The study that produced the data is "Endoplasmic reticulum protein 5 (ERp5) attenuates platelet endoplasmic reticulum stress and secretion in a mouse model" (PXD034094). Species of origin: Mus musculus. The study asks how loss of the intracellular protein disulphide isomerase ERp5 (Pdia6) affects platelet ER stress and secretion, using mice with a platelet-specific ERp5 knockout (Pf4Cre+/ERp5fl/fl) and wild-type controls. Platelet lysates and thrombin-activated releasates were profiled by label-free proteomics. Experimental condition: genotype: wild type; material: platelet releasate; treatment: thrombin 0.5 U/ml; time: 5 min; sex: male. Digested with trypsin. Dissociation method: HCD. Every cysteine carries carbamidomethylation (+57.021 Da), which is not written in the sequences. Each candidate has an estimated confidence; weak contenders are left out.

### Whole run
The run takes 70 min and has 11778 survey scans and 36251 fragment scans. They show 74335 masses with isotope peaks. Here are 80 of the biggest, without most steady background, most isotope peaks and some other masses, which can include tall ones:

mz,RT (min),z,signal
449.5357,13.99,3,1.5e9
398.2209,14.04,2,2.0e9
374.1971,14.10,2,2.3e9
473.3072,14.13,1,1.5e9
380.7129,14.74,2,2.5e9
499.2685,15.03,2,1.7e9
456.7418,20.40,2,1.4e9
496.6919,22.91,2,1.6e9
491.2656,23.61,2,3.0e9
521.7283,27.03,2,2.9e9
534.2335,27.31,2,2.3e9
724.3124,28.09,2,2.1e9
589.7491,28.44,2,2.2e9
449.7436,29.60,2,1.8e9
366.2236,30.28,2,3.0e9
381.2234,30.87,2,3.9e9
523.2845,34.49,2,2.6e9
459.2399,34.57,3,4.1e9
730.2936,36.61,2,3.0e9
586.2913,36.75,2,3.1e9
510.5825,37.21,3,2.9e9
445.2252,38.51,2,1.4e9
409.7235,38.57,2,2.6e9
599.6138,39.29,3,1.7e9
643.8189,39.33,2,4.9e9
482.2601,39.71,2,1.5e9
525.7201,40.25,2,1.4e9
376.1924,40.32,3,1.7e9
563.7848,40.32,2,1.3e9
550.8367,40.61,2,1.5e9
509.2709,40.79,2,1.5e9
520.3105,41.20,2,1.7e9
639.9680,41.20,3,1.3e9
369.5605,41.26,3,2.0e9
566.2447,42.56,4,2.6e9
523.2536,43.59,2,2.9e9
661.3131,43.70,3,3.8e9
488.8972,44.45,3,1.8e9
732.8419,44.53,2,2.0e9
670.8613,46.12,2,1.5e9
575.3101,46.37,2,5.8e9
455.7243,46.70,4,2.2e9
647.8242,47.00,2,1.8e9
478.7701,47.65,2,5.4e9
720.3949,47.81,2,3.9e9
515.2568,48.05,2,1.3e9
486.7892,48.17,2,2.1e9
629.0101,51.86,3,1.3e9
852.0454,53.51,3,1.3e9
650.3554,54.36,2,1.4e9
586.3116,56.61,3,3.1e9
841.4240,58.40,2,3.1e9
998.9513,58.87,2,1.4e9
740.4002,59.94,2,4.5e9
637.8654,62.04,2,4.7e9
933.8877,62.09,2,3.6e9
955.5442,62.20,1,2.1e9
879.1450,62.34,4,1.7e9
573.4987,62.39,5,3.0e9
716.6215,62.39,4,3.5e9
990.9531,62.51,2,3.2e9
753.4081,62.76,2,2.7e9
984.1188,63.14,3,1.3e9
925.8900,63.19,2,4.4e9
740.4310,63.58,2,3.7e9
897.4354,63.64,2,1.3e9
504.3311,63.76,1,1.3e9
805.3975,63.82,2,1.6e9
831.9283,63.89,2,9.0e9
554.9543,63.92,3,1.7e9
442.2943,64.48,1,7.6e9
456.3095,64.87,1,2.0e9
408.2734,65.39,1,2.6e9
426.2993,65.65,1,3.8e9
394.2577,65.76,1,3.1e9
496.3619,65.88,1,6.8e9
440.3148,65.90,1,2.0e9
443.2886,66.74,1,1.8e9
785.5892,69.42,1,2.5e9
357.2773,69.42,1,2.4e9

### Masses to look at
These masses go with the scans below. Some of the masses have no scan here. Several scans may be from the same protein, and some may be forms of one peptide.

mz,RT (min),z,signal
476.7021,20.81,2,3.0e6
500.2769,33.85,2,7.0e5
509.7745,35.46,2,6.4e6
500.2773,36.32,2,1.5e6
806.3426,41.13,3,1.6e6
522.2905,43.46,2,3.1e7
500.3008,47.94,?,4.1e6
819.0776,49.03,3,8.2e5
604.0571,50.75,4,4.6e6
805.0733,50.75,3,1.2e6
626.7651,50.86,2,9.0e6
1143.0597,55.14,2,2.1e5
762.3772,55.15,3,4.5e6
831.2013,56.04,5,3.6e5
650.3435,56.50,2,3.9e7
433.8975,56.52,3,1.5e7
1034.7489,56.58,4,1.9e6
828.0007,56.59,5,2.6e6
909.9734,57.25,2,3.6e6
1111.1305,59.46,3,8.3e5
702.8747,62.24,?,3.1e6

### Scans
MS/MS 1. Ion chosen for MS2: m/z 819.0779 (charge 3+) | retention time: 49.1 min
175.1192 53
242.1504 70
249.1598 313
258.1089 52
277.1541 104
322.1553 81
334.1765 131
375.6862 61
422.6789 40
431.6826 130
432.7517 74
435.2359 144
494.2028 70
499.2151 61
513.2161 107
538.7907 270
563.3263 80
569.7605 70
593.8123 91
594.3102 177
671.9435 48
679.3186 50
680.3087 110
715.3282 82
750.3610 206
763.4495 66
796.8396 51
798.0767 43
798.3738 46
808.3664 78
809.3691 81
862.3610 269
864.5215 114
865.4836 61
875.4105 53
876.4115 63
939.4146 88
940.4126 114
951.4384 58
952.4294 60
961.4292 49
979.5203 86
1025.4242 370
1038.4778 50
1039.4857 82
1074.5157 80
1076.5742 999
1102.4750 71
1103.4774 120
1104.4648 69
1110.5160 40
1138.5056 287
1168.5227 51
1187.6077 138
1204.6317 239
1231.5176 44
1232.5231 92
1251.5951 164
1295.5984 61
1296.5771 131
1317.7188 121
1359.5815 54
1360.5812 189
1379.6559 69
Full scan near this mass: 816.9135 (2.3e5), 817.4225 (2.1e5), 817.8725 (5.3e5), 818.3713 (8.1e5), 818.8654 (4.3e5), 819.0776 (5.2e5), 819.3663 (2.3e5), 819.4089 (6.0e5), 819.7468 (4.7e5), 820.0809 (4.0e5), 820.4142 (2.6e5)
Explained peaks: none
Possible identities: no peptide assigned

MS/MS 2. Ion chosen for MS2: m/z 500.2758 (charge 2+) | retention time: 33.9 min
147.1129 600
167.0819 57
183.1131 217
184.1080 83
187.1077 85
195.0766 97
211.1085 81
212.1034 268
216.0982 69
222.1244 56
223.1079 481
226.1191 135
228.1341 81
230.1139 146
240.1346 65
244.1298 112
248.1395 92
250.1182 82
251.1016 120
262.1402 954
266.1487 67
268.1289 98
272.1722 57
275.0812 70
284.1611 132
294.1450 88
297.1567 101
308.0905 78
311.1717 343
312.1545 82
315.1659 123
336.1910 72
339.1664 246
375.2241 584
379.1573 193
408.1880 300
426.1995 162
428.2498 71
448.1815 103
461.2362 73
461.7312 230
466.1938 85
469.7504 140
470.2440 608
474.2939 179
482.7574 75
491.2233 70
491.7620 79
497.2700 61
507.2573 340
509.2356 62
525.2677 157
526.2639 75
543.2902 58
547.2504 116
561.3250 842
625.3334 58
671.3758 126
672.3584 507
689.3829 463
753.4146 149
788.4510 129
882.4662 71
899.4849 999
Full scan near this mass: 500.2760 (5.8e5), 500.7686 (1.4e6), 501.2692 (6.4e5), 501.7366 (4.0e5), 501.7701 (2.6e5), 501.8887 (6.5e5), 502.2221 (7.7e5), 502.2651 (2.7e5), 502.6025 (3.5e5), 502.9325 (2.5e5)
Explained peaks: {"147.1129": "y1 +K", "262.1402": "y2 +D", "375.2241": "y3 +I", "474.2939": "y4 +V", "561.3250": "y5 +S", "689.3829": "y6 +Q", "788.4510": "y7 +V", "212.1034": "b2 +T[-18.0106]Q", "311.1717": "b3 +V", "526.2639": "b5 +QS", "625.3334": "b6 +V", "244.1298": "y2-18", "671.3758": "y6-18", "672.3584": "y6-17", "336.1910": "y6-18^2+", "899.4849": "y8-17", "195.0766": "b2-17", "294.1450": "b3-17", "509.2356": "b5-17", "184.1080": "a2", "491.7620": "parent-17^2+", "187.1077": "int. SV", "216.0982": "int. QS", "228.1341": "int. QV", "297.1567": "int. VQS-18", "315.1659": "int. VQS", "428.2498": "int. QSVI"}
Possible identities: {"T[-18.0106]QVQSVIDK": "90%"}
Source protein: Apolipoprotein A-I (Apoa1, Q00623)

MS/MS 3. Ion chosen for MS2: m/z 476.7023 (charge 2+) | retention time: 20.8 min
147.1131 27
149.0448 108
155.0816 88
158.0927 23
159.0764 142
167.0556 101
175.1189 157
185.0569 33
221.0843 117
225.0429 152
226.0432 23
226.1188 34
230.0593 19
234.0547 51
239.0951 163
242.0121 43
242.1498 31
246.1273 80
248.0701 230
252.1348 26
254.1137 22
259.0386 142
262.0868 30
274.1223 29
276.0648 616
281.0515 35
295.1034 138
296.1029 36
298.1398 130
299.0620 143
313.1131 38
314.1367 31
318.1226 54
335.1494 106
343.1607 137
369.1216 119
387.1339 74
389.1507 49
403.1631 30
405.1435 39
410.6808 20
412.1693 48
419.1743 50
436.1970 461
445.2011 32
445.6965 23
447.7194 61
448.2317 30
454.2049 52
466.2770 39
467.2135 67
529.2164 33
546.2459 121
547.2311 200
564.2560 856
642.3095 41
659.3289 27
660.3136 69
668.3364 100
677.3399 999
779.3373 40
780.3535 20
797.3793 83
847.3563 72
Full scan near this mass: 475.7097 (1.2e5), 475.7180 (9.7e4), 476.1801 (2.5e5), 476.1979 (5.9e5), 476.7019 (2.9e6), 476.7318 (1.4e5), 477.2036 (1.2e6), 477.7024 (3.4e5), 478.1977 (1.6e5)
Explained peaks: {"175.1189": "y1 +R", "335.1494": "y2 +C", "436.1970": "y3 +T", "564.2560": "y4 +Q", "677.3399": "y5 +L", "276.0648": "b2 +DC", "389.1507": "b3 +L", "158.0927": "y1-17", "318.1226": "y2-17", "419.1743": "y3-17", "546.2459": "y4-18", "547.2311": "y4-17", "659.3289": "y5-18", "660.3136": "y5-17", "248.0701": "a2", "242.1498": "int. LQ", "246.1273": "int. CL-28", "262.0868": "int. TC", "274.1223": "int. CL"}
Possible identities: {"DCLQTCR": "99%"}
Source protein: Protein AMBP (Ambp, Q07456)

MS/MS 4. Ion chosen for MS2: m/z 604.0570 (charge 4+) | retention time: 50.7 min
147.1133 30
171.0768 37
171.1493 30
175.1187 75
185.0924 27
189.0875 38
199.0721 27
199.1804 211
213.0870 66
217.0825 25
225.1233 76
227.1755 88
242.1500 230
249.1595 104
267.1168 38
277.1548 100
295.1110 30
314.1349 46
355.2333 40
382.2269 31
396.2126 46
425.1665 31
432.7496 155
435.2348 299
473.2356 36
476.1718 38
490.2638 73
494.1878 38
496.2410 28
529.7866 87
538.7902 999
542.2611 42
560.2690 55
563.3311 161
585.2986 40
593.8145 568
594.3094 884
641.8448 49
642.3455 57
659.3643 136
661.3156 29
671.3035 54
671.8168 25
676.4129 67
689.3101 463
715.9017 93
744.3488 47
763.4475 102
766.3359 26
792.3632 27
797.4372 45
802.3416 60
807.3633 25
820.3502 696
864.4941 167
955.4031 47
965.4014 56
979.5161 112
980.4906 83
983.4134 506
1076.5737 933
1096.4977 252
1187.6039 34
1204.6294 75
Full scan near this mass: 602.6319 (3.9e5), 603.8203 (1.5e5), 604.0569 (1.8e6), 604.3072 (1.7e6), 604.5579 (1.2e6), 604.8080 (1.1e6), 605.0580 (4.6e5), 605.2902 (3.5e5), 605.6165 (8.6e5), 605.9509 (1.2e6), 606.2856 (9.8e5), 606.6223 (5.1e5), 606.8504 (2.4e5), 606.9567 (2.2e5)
Explained peaks: {"175.1187": "y1 +R", "435.2348": "y3 +PY", "563.3311": "y4 +K", "676.4129": "y5 +I", "763.4475": "y6 +S", "382.2269": "y6^2+", "864.4941": "y7 +T", "432.7496": "y7^2+", "979.5161": "y8 +D", "490.2638": "y8^2+", "1076.5737": "y9 +P", "538.7902": "y9^2+", "1204.6294": "y10 +Q", "659.3643": "y11^2+ +I", "715.9017": "y12^2+ +L", "797.4372": "y13^2+ +Y", "473.2356": "b5", "560.2690": "b6 +S", "689.3101": "b7 +E", "820.3502": "b8 +M", "983.4134": "b9 +Y", "1096.4977": "b10 +L", "529.7866": "y9-18^2+", "1187.6039": "y10-17", "593.8145": "y10-18^2+", "594.3094": "y10-17^2+", "542.2611": "b6-18", "671.3035": "b7-18", "802.3416": "b8-18", "965.4014": "b9-18", "661.3156": "a7", "171.0768": "int. TS-18", "185.0924": "int. PD-28", "189.0875": "int. TS", "199.0721": "int. SE-18", "199.1804": "int. LI-28", "213.0870": "int. PD", "217.0825": "int. SE", "227.1755": "int. LI", "242.1500": "int. IQ", "249.1595": "int. YL-28", "267.1168": "int. MY-28", "277.1548": "int. YL", "295.1110": "int. MY", "314.1349": "int. PDT", "355.2333": "int. LIQ", "642.3455": "int. PDTSIK"}
Possible identities: {"KGGETSEMYLIQPDTSIKPYR": "99%"}
Source protein: Fibrinogen beta chain (Fgb, Q8K0E8)

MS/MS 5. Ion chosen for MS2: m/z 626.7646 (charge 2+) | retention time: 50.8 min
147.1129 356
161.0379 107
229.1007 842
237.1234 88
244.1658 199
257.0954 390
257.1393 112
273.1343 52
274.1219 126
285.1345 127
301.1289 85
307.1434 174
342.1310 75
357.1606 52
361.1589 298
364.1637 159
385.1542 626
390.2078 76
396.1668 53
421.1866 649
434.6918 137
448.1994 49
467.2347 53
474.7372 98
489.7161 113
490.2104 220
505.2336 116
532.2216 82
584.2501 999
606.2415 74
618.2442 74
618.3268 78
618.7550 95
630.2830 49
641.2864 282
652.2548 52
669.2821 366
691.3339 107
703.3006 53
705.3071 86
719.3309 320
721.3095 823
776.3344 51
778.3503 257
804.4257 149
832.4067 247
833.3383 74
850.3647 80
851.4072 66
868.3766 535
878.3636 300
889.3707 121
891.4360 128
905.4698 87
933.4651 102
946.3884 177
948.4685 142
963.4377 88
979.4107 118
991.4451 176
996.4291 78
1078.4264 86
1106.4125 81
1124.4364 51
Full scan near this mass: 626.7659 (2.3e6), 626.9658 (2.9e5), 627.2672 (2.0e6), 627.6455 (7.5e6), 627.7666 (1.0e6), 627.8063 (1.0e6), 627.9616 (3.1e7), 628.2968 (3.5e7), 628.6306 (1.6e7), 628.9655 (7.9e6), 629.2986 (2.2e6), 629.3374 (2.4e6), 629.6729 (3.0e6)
Explained peaks: {"147.1129": "y1 +K", "307.1434": "y2 +C", "364.1637": "y3 +G", "421.1866": "y4 +G", "584.2501": "y5 +Y", "721.3095": "y6 +H", "361.1589": "y6^2+", "868.3766": "y7 +F", "434.6918": "y7^2+", "979.4107": "y8 +Q[-17.0265]", "490.2104": "y8^2+", "274.1219": "b2 +CI", "385.1542": "b3 +Q[-17.0265]", "532.2216": "b4 +F", "669.2821": "b5 +H", "889.3707": "b7 +YG", "946.3884": "b8 +G", "1106.4125": "b9 +C", "652.2548": "b5-17", "357.1606": "a3", "641.2864": "a5", "1078.4264": "a9", "257.1393": "int. FH-28", "273.1343": "int. HY-28", "285.1345": "int. FH", "301.1289": "int. HY", "396.1668": "int. Q[-17.0265]FH", "448.1994": "int. FHY"}
Possible identities: {"CIQ[-17.0265]FHYGGCK": "75%", "other": "25%"}
Source protein: Protein AMBP (Ambp, Q07456), if the peptide is right

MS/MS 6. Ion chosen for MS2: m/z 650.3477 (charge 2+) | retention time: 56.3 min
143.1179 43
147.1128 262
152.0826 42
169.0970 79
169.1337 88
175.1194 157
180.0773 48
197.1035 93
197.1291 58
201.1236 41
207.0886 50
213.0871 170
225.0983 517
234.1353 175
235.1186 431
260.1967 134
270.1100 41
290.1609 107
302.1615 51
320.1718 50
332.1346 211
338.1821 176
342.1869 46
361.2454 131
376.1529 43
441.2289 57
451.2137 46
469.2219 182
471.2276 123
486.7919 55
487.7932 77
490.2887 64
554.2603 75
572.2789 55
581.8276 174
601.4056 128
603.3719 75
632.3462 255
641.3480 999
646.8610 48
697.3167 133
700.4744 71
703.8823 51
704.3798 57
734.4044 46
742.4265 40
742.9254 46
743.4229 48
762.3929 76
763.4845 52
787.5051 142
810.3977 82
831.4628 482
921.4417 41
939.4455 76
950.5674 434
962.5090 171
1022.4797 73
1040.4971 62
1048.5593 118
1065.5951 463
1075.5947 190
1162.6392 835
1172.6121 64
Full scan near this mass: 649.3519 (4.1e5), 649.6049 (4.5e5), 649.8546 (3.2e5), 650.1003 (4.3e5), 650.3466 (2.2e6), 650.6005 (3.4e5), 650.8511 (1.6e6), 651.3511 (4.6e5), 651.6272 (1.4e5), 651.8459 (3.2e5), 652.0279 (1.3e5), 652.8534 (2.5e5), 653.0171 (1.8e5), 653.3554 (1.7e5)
Explained peaks: {"147.1128": "y1 +K", "260.1967": "y2 +L", "361.2454": "y3 +T", "490.2887": "y4 +E", "603.3719": "y5 +L", "734.4044": "y6 +M", "831.4628": "y7 +P", "962.5090": "y8 +M", "1075.5947": "y9 +L", "1162.6392": "y10 +S", "225.0983": "b2 +HS", "338.1821": "b3 +L", "469.2219": "b4 +M", "697.3167": "b6 +PM", "810.3977": "b7 +L", "939.4455": "b8 +E", "1040.4971": "b9 +T", "207.0886": "b2-18", "320.1718": "b3-18", "451.2137": "b4-18", "921.4417": "b8-18", "1022.4797": "b9-18", "197.1035": "a2", "441.2289": "a4", "641.3480": "parent-18^2+", "201.1236": "int. SL", "342.1869": "int. LMP", "471.2276": "int. PMLE", "572.2789": "int. PMLET"}
Possible identities: {"HSLMPMLETLK": "90%"}
Source protein: Apolipoprotein A-I (Apoa1, Q00623)
Further peaks fit a co-eluting peptide: HPDYSVSLLLR (2+, m/z 650.36): y1 175.1194, b2 235.1186, y5 601.4056, y6 700.4744, y7 787.5051, y8 950.5674, y9 1065.5951

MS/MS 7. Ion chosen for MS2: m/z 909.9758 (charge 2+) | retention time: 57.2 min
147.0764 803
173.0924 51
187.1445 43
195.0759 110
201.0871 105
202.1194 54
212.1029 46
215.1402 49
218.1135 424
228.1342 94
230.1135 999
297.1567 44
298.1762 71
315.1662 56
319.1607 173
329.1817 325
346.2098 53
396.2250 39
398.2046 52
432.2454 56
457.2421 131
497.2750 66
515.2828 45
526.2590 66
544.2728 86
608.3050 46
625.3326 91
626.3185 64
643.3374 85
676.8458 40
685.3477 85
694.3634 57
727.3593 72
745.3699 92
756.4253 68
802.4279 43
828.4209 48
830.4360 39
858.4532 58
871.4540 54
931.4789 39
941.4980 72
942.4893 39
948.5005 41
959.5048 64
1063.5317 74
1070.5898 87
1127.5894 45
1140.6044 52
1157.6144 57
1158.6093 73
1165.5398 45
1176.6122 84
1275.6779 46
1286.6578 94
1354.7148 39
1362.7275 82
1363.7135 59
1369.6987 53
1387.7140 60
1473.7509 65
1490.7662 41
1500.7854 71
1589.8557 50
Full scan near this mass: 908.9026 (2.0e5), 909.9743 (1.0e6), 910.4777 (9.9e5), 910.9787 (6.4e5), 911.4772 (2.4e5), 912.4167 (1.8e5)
Explained peaks: {"147.0764": "y1 +Q", "218.1135": "y2 +A", "319.1607": "y3 +T", "432.2454": "y4 +L", "948.5005": "y9", "1063.5317": "y10 +D", "1176.6122": "y11 +I", "1275.6779": "y12 +V", "1362.7275": "y13 +S", "1490.7662": "y14 +Q", "1589.8557": "y15 +V", "230.1135": "b2 +TQ", "329.1817": "b3 +V", "457.2421": "b4 +Q", "544.2728": "b5 +S", "643.3374": "b6 +V", "756.4253": "b7 +I", "871.4540": "b8 +D", "1070.5898": "b10 +KA", "1157.6144": "b11 +S", "1286.6578": "b12 +E", "1387.7140": "b13 +T", "694.3634": "b13^2+", "1500.7854": "b14 +L", "201.0871": "y2-17", "515.2828": "y5-18", "931.4789": "y9-17", "1158.6093": "y11-18", "1473.7509": "y14-17", "212.1029": "b2-18", "526.2590": "b5-18", "625.3326": "b6-18", "626.3185": "b6-17", "1140.6044": "b11-17", "1369.6987": "b13-18", "685.3477": "b13-18^2+", "828.4209": "b16-17^2+", "202.1194": "a2", "173.0924": "int. TA", "187.1445": "int. TL-28", "215.1402": "int. TL", "228.1342": "int. QV", "297.1567": "int. VQS-18", "315.1662": "int. VQS"}
Possible identities: {"TQVQSVIDKASETLTAQ": "99%"}
Source protein: Apolipoprotein A-I (Apoa1, Q00623)

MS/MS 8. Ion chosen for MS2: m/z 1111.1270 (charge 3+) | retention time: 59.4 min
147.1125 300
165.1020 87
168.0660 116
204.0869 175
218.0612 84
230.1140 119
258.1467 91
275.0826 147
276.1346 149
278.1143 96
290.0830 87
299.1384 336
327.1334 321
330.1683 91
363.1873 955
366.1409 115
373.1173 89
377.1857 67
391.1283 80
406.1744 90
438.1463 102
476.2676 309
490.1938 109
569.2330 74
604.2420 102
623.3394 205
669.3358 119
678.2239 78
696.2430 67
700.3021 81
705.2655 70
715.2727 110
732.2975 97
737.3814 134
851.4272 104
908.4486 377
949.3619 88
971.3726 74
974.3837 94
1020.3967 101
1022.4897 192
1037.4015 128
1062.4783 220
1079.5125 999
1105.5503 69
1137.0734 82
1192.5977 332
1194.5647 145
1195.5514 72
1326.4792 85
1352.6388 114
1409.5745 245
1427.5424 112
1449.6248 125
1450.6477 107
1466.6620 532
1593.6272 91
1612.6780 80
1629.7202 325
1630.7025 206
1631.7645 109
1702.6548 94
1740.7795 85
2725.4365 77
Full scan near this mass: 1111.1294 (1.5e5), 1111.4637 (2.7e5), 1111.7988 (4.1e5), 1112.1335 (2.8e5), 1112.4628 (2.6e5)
Explained peaks: {"147.1125": "y1 +K", "363.1873": "y3 +SE", "476.2676": "y4 +I", "623.3394": "y5 +F", "737.3814": "y6 +N", "851.4272": "y7 +N", "908.4486": "y8 +G", "1022.4897": "y9 +N", "1079.5125": "y10 +G", "1192.5977": "y11 +L", "1352.6388": "y12 +C", "1466.6620": "y14 +GG", "1629.7202": "y15 +Y", "327.1334": "b2 +YY", "490.1938": "b3 +Y", "604.2420": "b4 +N", "732.2975": "b6 +GA", "1037.4015": "b9 +SM[+15.9949]A", "1326.4792": "b11 +CE", "1427.5424": "b12 +T", "1702.6548": "b14 +FQ", "258.1467": "y2-18", "1062.4783": "y10-17", "1449.6248": "y14-17", "1740.7795": "y16-17", "715.2727": "b6-17", "299.1384": "a2", "218.0612": "int. GC", "275.0826": "int. GGC", "276.1346": "int. FQ", "278.1143": "int. YN", "290.0830": "int. CE", "330.1683": "int. ISE", "373.1173": "int. CET-18", "391.1283": "int. CET", "406.1744": "int. YNGA", "438.1463": "int. YGGC"}
Possible identities: {"YYYNGASM[+15.9949]ACETFQYGGCLGNGNNFISEK": "99%"}
Source protein: Protein AMBP (Ambp, Q07456)

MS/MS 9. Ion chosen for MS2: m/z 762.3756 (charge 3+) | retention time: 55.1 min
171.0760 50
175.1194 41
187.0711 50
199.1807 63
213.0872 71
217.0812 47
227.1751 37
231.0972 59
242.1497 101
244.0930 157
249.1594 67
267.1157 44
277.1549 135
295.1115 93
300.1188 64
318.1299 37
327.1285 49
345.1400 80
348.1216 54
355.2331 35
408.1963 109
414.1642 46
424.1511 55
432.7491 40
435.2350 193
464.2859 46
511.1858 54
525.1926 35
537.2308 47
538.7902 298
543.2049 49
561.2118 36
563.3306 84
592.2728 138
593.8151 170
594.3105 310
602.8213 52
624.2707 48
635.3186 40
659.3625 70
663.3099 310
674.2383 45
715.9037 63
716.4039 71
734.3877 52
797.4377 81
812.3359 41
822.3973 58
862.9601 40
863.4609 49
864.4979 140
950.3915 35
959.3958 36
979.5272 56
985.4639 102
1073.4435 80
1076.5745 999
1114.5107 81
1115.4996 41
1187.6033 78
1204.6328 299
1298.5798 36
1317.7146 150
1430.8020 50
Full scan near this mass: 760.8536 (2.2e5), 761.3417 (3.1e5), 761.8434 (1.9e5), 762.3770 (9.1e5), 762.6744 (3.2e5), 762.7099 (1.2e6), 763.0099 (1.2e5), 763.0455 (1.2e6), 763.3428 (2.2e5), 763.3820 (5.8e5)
Compared with scan 4, this peptide measures about 128.09 Da lighter. Shared peaks include that scan's y7^2+, y8, y9, y9^2+, y10, y11^2+, y12^2+ and y13^2+. Shifted by that mass: that scan's b5 to 345.1400 (b4 here), b7 to 561.2118 (b6 here).
Explained peaks: {"175.1194": "y1 +R", "435.2350": "y3 +PY", "563.3306": "y4 +K", "864.4979": "y7 +TSI", "432.7491": "y7^2+", "979.5272": "y8 +D", "1076.5745": "y9 +P", "538.7902": "y9^2+", "1204.6328": "y10 +Q", "602.8213": "y10^2+", "1317.7146": "y11 +I", "659.3625": "y11^2+", "1430.8020": "y12 +L", "715.9037": "y12^2+", "797.4377": "y13^2+ +Y", "862.9601": "y14^2+ +M", "244.0930": "b3 +GGE", "345.1400": "b4 +T", "561.2118": "b6 +SE", "1187.6033": "y10-17", "593.8151": "y10-18^2+", "594.3105": "y10-17^2+", "327.1285": "b4-18", "414.1642": "b5-18", "543.2049": "b6-18", "674.2383": "b7-18", "950.3915": "b9-18", "187.0711": "int. GE", "199.1807": "int. LI-28", "213.0872": "int. PD", "217.0812": "int. SE", "227.1751": "int. LI", "231.0972": "int. ET", "242.1497": "int. IQ", "249.1594": "int. YL-28", "267.1157": "int. MY-28", "277.1549": "int. YL", "295.1115": "int. MY", "300.1188": "int. ETS-18", "318.1299": "int. ETS", "348.1216": "int. SEM", "355.2331": "int. LIQ", "408.1963": "int. MYL", "424.1511": "int. EMY", "511.1858": "int. SEMY", "716.4039": "y12^2+ M+1", "863.4609": "y14^2+ M+1"}
Possible identities: {"GGETSEMYLIQPDTSIKPYR": "99%"}
Source protein: Fibrinogen beta chain (Fgb, Q8K0E8)
Further peaks fit a co-eluting peptide: GTLQHCDFNVEYNEDGLFK (3+, m/z 762.67): y4 464.2859, b7 812.3359, y7 822.3973, y8 985.4639, b9 1073.4435, y9 1114.5107

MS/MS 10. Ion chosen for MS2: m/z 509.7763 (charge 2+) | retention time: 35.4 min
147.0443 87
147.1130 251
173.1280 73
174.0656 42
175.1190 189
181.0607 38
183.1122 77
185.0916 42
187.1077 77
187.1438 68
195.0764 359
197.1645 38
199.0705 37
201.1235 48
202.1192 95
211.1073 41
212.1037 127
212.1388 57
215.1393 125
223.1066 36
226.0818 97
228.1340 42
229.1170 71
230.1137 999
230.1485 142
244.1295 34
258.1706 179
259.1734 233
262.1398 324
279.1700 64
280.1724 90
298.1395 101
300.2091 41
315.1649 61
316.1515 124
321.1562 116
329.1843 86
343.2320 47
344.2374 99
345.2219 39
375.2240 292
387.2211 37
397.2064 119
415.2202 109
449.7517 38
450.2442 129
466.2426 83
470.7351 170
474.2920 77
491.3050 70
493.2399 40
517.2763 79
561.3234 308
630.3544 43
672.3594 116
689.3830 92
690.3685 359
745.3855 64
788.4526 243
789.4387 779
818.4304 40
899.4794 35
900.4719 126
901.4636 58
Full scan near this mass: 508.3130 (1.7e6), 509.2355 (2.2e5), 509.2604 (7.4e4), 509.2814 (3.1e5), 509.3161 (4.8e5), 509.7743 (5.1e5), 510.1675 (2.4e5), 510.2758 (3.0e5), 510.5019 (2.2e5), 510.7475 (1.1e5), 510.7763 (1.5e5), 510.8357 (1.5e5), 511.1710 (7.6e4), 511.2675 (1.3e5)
Relative to scan 2, the neutral mass is about 19.00 Da heavier. Recurring here: scan 2's y1, y2, y3, y4 and y5.
Explained peaks: {"147.1130": "y1 +K", "262.1398": "y2 +D", "375.2240": "y3 +I", "474.2920": "y4 +V", "561.3234": "y5 +S", "690.3685": "y6 +Q[+0.9840]", "789.4387": "y7 +V", "230.1137": "b2 +TQ", "329.1843": "b3 +V", "244.1295": "y2-18", "672.3594": "y6-18", "899.4794": "y8-18", "900.4719": "y8-17", "450.2442": "y8-18^2+", "212.1037": "b2-18", "202.1192": "a2", "187.1077": "int. SV", "201.1235": "int. VQ[+0.9840]-28", "228.1340": "int. QV", "229.1170": "int. VQ[+0.9840]", "298.1395": "int. VQ[+0.9840]S-18", "316.1515": "int. VQ[+0.9840]S", "415.2202": "int. VQ[+0.9840]SV"}
Possible identities: {"TQVQ[+0.9840]SVIDK": "99%"}
Source protein: Apolipoprotein A-I (Apoa1, Q00623)

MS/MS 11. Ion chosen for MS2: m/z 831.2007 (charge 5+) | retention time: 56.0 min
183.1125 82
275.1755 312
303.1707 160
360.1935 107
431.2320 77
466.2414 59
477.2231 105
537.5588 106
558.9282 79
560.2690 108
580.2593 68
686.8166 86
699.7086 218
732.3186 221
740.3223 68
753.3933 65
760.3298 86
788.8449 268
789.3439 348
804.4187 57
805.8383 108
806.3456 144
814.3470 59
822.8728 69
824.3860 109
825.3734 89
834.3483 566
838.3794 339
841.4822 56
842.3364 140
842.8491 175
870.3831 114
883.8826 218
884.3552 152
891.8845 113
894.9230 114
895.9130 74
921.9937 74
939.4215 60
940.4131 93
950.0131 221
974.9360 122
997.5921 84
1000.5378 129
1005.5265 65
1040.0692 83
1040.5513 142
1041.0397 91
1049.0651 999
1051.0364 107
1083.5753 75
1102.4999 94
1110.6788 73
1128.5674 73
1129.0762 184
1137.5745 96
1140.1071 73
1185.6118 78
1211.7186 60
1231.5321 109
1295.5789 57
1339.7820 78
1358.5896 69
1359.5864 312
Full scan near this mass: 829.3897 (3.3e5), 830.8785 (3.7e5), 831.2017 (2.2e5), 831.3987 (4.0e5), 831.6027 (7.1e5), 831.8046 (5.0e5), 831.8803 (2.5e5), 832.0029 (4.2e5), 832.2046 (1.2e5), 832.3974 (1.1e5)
Explained peaks: {"997.5921": "y8", "1110.6788": "y9 +L", "1211.7186": "y10 +T", "1339.7820": "y11 +Q", "841.4822": "y14^2+ +TLQ", "950.0131": "y16^2+ +GC", "1000.5378": "y17^2+ +T", "1049.0651": "y18^2+ +P", "699.7086": "y18^3+", "1129.0762": "y19^2+ +C", "1185.6118": "y20^2+ +L", "466.2414": "b4", "732.3186": "b14^2+", "842.3364": "b16^2+ +M[+31.9898]G", "891.8845": "b17^2+ +V", "1040.0692": "y18-18^2+", "1040.5513": "y18-17^2+", "939.4215": "b18-18^2+"}
Possible identities: {"RPPDAGGCLHADTDM[+31.9898]GVLCPTGCTLQQTLLNQERPIK": "40%", "other": "60%"}
Source protein: Fibrinogen beta chain (Fgb, Q8K0E8), if the peptide is right

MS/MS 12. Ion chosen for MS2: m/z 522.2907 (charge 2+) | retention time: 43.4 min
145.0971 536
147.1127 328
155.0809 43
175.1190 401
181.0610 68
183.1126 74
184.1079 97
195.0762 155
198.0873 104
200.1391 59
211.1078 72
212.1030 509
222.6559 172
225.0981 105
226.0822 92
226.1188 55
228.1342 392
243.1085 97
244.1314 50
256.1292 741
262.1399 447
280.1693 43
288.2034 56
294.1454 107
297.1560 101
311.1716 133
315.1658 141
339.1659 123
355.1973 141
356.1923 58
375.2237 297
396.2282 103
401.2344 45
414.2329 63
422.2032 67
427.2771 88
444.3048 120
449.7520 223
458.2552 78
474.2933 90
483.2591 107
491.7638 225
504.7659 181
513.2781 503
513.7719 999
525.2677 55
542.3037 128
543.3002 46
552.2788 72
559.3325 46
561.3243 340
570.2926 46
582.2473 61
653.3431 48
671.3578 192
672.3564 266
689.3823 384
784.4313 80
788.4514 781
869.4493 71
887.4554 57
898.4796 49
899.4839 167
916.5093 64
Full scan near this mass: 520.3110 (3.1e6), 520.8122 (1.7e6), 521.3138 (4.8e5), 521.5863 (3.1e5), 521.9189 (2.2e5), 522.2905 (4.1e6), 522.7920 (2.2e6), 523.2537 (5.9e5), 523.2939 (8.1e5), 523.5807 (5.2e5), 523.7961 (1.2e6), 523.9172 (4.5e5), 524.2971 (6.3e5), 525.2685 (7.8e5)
Compared with scan 10, the neutral mass is about 25.03 Da heavier. The peaks in common include scan 10's y1, y2, y3, y4 and y5.
Explained peaks: {"147.1127": "y1 +K", "262.1399": "y2 +D", "375.2237": "y3 +I", "474.2933": "y4 +V", "561.3243": "y5 +S", "689.3823": "y6 +Q", "788.4514": "y7 +V", "916.5093": "y8 +Q", "256.1292": "b2 +[+26.0157]-TQ", "355.1973": "b3 +V", "483.2591": "b4 +Q", "570.2926": "b5 +S", "244.1314": "y2-18", "672.3564": "y6-17", "899.4839": "y8-17", "449.7520": "y8-18^2+", "552.2788": "b5-18", "228.1342": "a2", "513.7719": "parent-17^2+", "297.1560": "int. VQS-18", "315.1658": "int. VQS", "356.1923": "int. QVQ", "414.2329": "int. VQSV"}
Possible identities: {"[+26.0157]-TQVQSVIDK": "90%"}
Source protein: Apolipoprotein A-I (Apoa1, Q00623)

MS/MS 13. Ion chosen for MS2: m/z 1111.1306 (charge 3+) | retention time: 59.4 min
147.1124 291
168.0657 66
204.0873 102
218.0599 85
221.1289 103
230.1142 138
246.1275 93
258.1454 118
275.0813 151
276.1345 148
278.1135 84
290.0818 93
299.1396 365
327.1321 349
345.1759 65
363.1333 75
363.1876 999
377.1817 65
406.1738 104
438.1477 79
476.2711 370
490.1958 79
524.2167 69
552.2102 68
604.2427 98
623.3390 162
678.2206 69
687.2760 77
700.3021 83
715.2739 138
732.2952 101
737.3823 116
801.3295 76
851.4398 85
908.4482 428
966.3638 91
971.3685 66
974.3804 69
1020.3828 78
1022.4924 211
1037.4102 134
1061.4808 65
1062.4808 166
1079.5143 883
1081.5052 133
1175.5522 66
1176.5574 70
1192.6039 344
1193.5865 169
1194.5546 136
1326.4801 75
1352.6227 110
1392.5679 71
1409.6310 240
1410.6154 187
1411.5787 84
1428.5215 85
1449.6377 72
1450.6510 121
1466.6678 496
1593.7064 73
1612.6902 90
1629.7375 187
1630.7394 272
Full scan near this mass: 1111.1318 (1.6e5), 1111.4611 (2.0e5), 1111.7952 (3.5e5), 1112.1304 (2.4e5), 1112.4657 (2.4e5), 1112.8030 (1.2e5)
Same precursor as scan 8 and at about the same time. Recurring here: that scan's y7, y8, y9, y10, y11, y12, y14 and y15.
Explained peaks: {"147.1124": "y1 +K", "363.1876": "y3 +SE", "476.2711": "y4 +I", "623.3390": "y5 +F", "737.3823": "y6 +N", "851.4398": "y7 +N", "908.4482": "y8 +G", "1022.4924": "y9 +N", "1079.5143": "y10 +G", "1192.6039": "y11 +L", "1352.6227": "y12 +C", "1409.6310": "y13 +G", "1466.6678": "y14 +G", "1629.7375": "y15 +Y", "327.1321": "b2 +YY", "490.1958": "b3 +Y", "604.2427": "b4 +N", "732.2952": "b6 +GA", "966.3638": "b8 +SM[+15.9949]", "1037.4102": "b9 +A", "1326.4801": "b11 +CE", "258.1454": "y2-18", "345.1759": "y3-18", "1061.4808": "y10-18", "1062.4808": "y10-17", "1175.5522": "y11-17", "1449.6377": "y14-17", "1612.6902": "y15-17", "715.2739": "b6-17", "801.3295": "b7-18", "1020.3828": "b9-17", "299.1396": "a2", "218.0599": "int. GC", "275.0813": "int. GGC", "276.1345": "int. FQ", "278.1135": "int. YN", "290.0818": "int. CE", "363.1333": "int. GASM[+15.9949]", "377.1817": "int. TFQ", "406.1738": "int. YNGA", "1176.5574": "y11-17 M+1", "1450.6510": "y14-17 M+1", "1630.7394": "y15 M+1"}
Possible identities: {"YYYNGASM[+15.9949]ACETFQYGGCLGNGNNFISEK": "99%"}
Source protein: Protein AMBP (Ambp, Q07456)

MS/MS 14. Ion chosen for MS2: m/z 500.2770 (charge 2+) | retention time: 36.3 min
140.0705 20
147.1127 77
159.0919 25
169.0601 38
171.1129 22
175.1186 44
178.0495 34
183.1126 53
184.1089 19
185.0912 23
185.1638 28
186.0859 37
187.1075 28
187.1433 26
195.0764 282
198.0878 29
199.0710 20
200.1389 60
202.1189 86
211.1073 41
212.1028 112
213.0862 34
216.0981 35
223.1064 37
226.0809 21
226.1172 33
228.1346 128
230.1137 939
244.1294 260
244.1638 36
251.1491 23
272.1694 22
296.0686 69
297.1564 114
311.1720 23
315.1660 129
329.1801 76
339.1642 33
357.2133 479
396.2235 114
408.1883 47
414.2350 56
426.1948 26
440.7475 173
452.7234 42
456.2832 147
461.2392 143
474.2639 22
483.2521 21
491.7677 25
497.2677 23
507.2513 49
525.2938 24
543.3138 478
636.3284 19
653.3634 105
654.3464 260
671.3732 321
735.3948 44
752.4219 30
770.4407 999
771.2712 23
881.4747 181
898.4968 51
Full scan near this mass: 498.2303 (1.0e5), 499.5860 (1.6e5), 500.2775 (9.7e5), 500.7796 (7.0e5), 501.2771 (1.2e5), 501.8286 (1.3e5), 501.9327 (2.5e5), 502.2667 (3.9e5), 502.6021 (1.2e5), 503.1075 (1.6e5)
Compared with scan 10, the neutral mass is about 19.00 Da lighter. Shared peaks include that scan's b2, b3 and y1. Shifted by that mass: scan 10's y6 to 671.3732, y7 to 770.4407.
Explained peaks: {"147.1127": "y1 +K", "244.1294": "y2 +D[-18.0106]", "357.2133": "y3 +I", "456.2832": "y4 +V", "543.3138": "y5 +S", "671.3732": "y6 +Q", "770.4407": "y7 +V", "898.4968": "y8 +Q", "230.1137": "b2 +TQ", "329.1801": "b3 +V", "226.1172": "y2-18", "653.3634": "y6-18", "654.3464": "y6-17", "881.4747": "y8-17", "440.7475": "y8-18^2+", "212.1028": "b2-18", "213.0862": "b2-17", "311.1720": "b3-18", "202.1189": "a2", "491.7677": "parent-17^2+", "183.1126": "int. ID[-18.0106]-28", "187.1075": "int. SV", "198.0878": "int. QS-18", "200.1389": "int. QV-28", "211.1073": "int. ID[-18.0106]", "216.0981": "int. QS", "228.1346": "int. QV", "297.1564": "int. VQS-18", "315.1660": "int. VQS", "414.2350": "int. VQSV"}
Possible identities: {"TQVQSVID[-18.0106]K": "90%"}
Source protein: Apolipoprotein A-I (Apoa1, Q00623)

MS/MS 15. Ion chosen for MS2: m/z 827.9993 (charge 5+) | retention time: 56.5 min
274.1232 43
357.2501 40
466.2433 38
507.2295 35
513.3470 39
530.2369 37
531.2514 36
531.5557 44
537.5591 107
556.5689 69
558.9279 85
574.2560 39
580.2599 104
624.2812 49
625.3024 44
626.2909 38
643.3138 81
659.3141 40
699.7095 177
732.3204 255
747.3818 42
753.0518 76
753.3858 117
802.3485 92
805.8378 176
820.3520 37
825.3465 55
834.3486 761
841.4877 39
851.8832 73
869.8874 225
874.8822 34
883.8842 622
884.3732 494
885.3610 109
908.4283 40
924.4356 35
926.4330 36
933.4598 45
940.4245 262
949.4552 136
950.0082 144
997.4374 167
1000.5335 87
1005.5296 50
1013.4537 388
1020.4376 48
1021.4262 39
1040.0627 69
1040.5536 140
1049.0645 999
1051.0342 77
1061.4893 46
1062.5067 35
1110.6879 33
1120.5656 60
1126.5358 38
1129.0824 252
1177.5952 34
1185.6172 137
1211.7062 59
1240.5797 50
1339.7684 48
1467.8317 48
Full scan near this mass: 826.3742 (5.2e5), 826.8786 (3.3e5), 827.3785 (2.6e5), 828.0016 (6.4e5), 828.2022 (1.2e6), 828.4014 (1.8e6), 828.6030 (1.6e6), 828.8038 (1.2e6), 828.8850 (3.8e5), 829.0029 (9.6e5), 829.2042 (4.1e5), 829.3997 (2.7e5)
Explained peaks: {"357.2501": "y3 +PIK", "513.3470": "y4 +R", "1211.7062": "y10", "1339.7684": "y11 +Q", "1467.8317": "y12 +Q", "841.4877": "y14^2+ +TL", "950.0082": "y16^2+ +GC", "1000.5335": "y17^2+ +T", "1049.0645": "y18^2+ +P", "699.7095": "y18^3+", "1129.0824": "y19^2+ +C", "753.0518": "y19^3+", "1185.6172": "y20^2+ +L", "466.2433": "b4", "924.4356": "b9", "1061.4893": "b10 +H", "531.2514": "b10^2+", "624.2812": "b12^2+ +AD", "732.3204": "b14^2+ +TD", "805.8378": "b15^2+ +M[+15.9949]", "537.5591": "b15^3+", "834.3486": "b16^2+ +G", "556.5689": "b16^3+", "883.8842": "b17^2+ +V", "940.4245": "b18^2+ +L", "1020.4376": "b19^2+ +C", "1040.0627": "y18-18^2+", "1040.5536": "y18-17^2+", "1120.5656": "y19-17^2+", "825.3465": "b16-18^2+", "874.8822": "b17-18^2+", "274.1232": "int. CL", "753.3858": "y19^3+ M+1"}
Possible identities: {"RPPDAGGCLHADTDM[+15.9949]GVLCPTGCTLQQTLLNQERPIK": "99%"}
Source protein: Fibrinogen beta chain (Fgb, Q8K0E8)

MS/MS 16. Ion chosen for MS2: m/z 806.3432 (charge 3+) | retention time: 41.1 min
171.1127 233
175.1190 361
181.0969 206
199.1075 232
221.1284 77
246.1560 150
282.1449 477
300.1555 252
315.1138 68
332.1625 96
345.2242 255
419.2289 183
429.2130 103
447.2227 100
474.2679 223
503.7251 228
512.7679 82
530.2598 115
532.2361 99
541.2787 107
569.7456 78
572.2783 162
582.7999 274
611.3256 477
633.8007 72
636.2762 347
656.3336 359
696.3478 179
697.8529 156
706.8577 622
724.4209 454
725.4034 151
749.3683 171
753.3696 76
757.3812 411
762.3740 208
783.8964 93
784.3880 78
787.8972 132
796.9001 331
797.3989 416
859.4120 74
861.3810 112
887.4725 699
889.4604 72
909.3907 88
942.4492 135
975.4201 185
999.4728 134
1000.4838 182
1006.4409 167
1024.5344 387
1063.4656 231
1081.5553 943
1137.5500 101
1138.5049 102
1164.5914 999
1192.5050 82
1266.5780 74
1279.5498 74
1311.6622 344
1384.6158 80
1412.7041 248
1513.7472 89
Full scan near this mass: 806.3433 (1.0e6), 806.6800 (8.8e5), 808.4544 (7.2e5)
Explained peaks: {"175.1190": "y1 +R", "636.2762": "y5", "749.3683": "y6 +L", "909.3907": "y7 +C", "1006.4409": "y8 +P", "503.7251": "y8^2+", "1063.4656": "y9 +G", "532.2361": "y9^2+", "1192.5050": "y10 +E", "1279.5498": "y11 +S", "861.3810": "b7", "975.4201": "b8 +N", "569.7456": "b9^2+ +Y", "572.2783": "y5-64", "942.4492": "y8-64", "999.4728": "y9-64"}
Possible identities: {"KEDSCQLNYSEGPCLGM[+15.9949]QER": "99%"}
Source protein: Protein AMBP (Ambp, Q07456)

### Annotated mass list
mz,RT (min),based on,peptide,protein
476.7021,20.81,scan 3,DCLQTCR,Ambp
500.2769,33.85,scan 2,T[-18.0106]QVQSVIDK,Apoa1
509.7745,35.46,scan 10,TQVQ[+0.9840]SVIDK,Apoa1
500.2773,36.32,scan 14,TQVQSVID[-18.0106]K,Apoa1
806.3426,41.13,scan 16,KEDSCQLNYSEGPCLGM[+15.9949]QER,Ambp
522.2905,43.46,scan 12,[+26.0157]-TQVQSVIDK,Apoa1
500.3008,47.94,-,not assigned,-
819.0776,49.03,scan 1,not assigned,-
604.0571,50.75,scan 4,KGGETSEMYLIQPDTSIKPYR,Fgb
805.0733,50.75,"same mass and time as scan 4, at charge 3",KGGETSEMYLIQPDTSIKPYR,Fgb
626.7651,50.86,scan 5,CIQ[-17.0265]FHYGGCK (uncertain),"Ambp, if the peptide is right"
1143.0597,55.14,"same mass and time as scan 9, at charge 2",GGETSEMYLIQPDTSIKPYR,Fgb
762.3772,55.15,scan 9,GGETSEMYLIQPDTSIKPYR,Fgb
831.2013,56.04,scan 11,RPPDAGGCLHADTDM[+31.9898]GVLCPTGCTLQQTLLNQERPIK (only a guess),"Fgb, if the peptide is right"
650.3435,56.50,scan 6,HSLMPMLETLK,Apoa1
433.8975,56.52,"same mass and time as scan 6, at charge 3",HSLMPMLETLK,Apoa1
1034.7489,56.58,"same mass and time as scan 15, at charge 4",RPPDAGGCLHADTDM[+15.9949]GVLCPTGCTLQQTLLNQERPIK,Fgb
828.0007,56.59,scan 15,RPPDAGGCLHADTDM[+15.9949]GVLCPTGCTLQQTLLNQERPIK,Fgb
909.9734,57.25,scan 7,TQVQSVIDKASETLTAQ,Apoa1
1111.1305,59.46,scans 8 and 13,YYYNGASM[+15.9949]ACETFQYGGCLGNGNNFISEK,Ambp
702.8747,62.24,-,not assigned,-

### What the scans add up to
- Scans 2, 6, 7, 10, 12 and 14: 3 peptides of Apolipoprotein A-I (Apoa1, Q00623). These scans cover residues 237-264 of its 264 residues.
- Scans 3, 8, 13 and 16: 3 peptides of Protein AMBP (Ambp, Q07456). These scans cover residues 226-281 of its 349 residues. Scan 5 may belong here too.
- Scans 4, 9 and 15: 3 peptides of Fibrinogen beta chain (Fgb, Q8K0E8). These scans cover residues 78-114 and 237-257 of its 481 residues. Scan 11 may belong here too.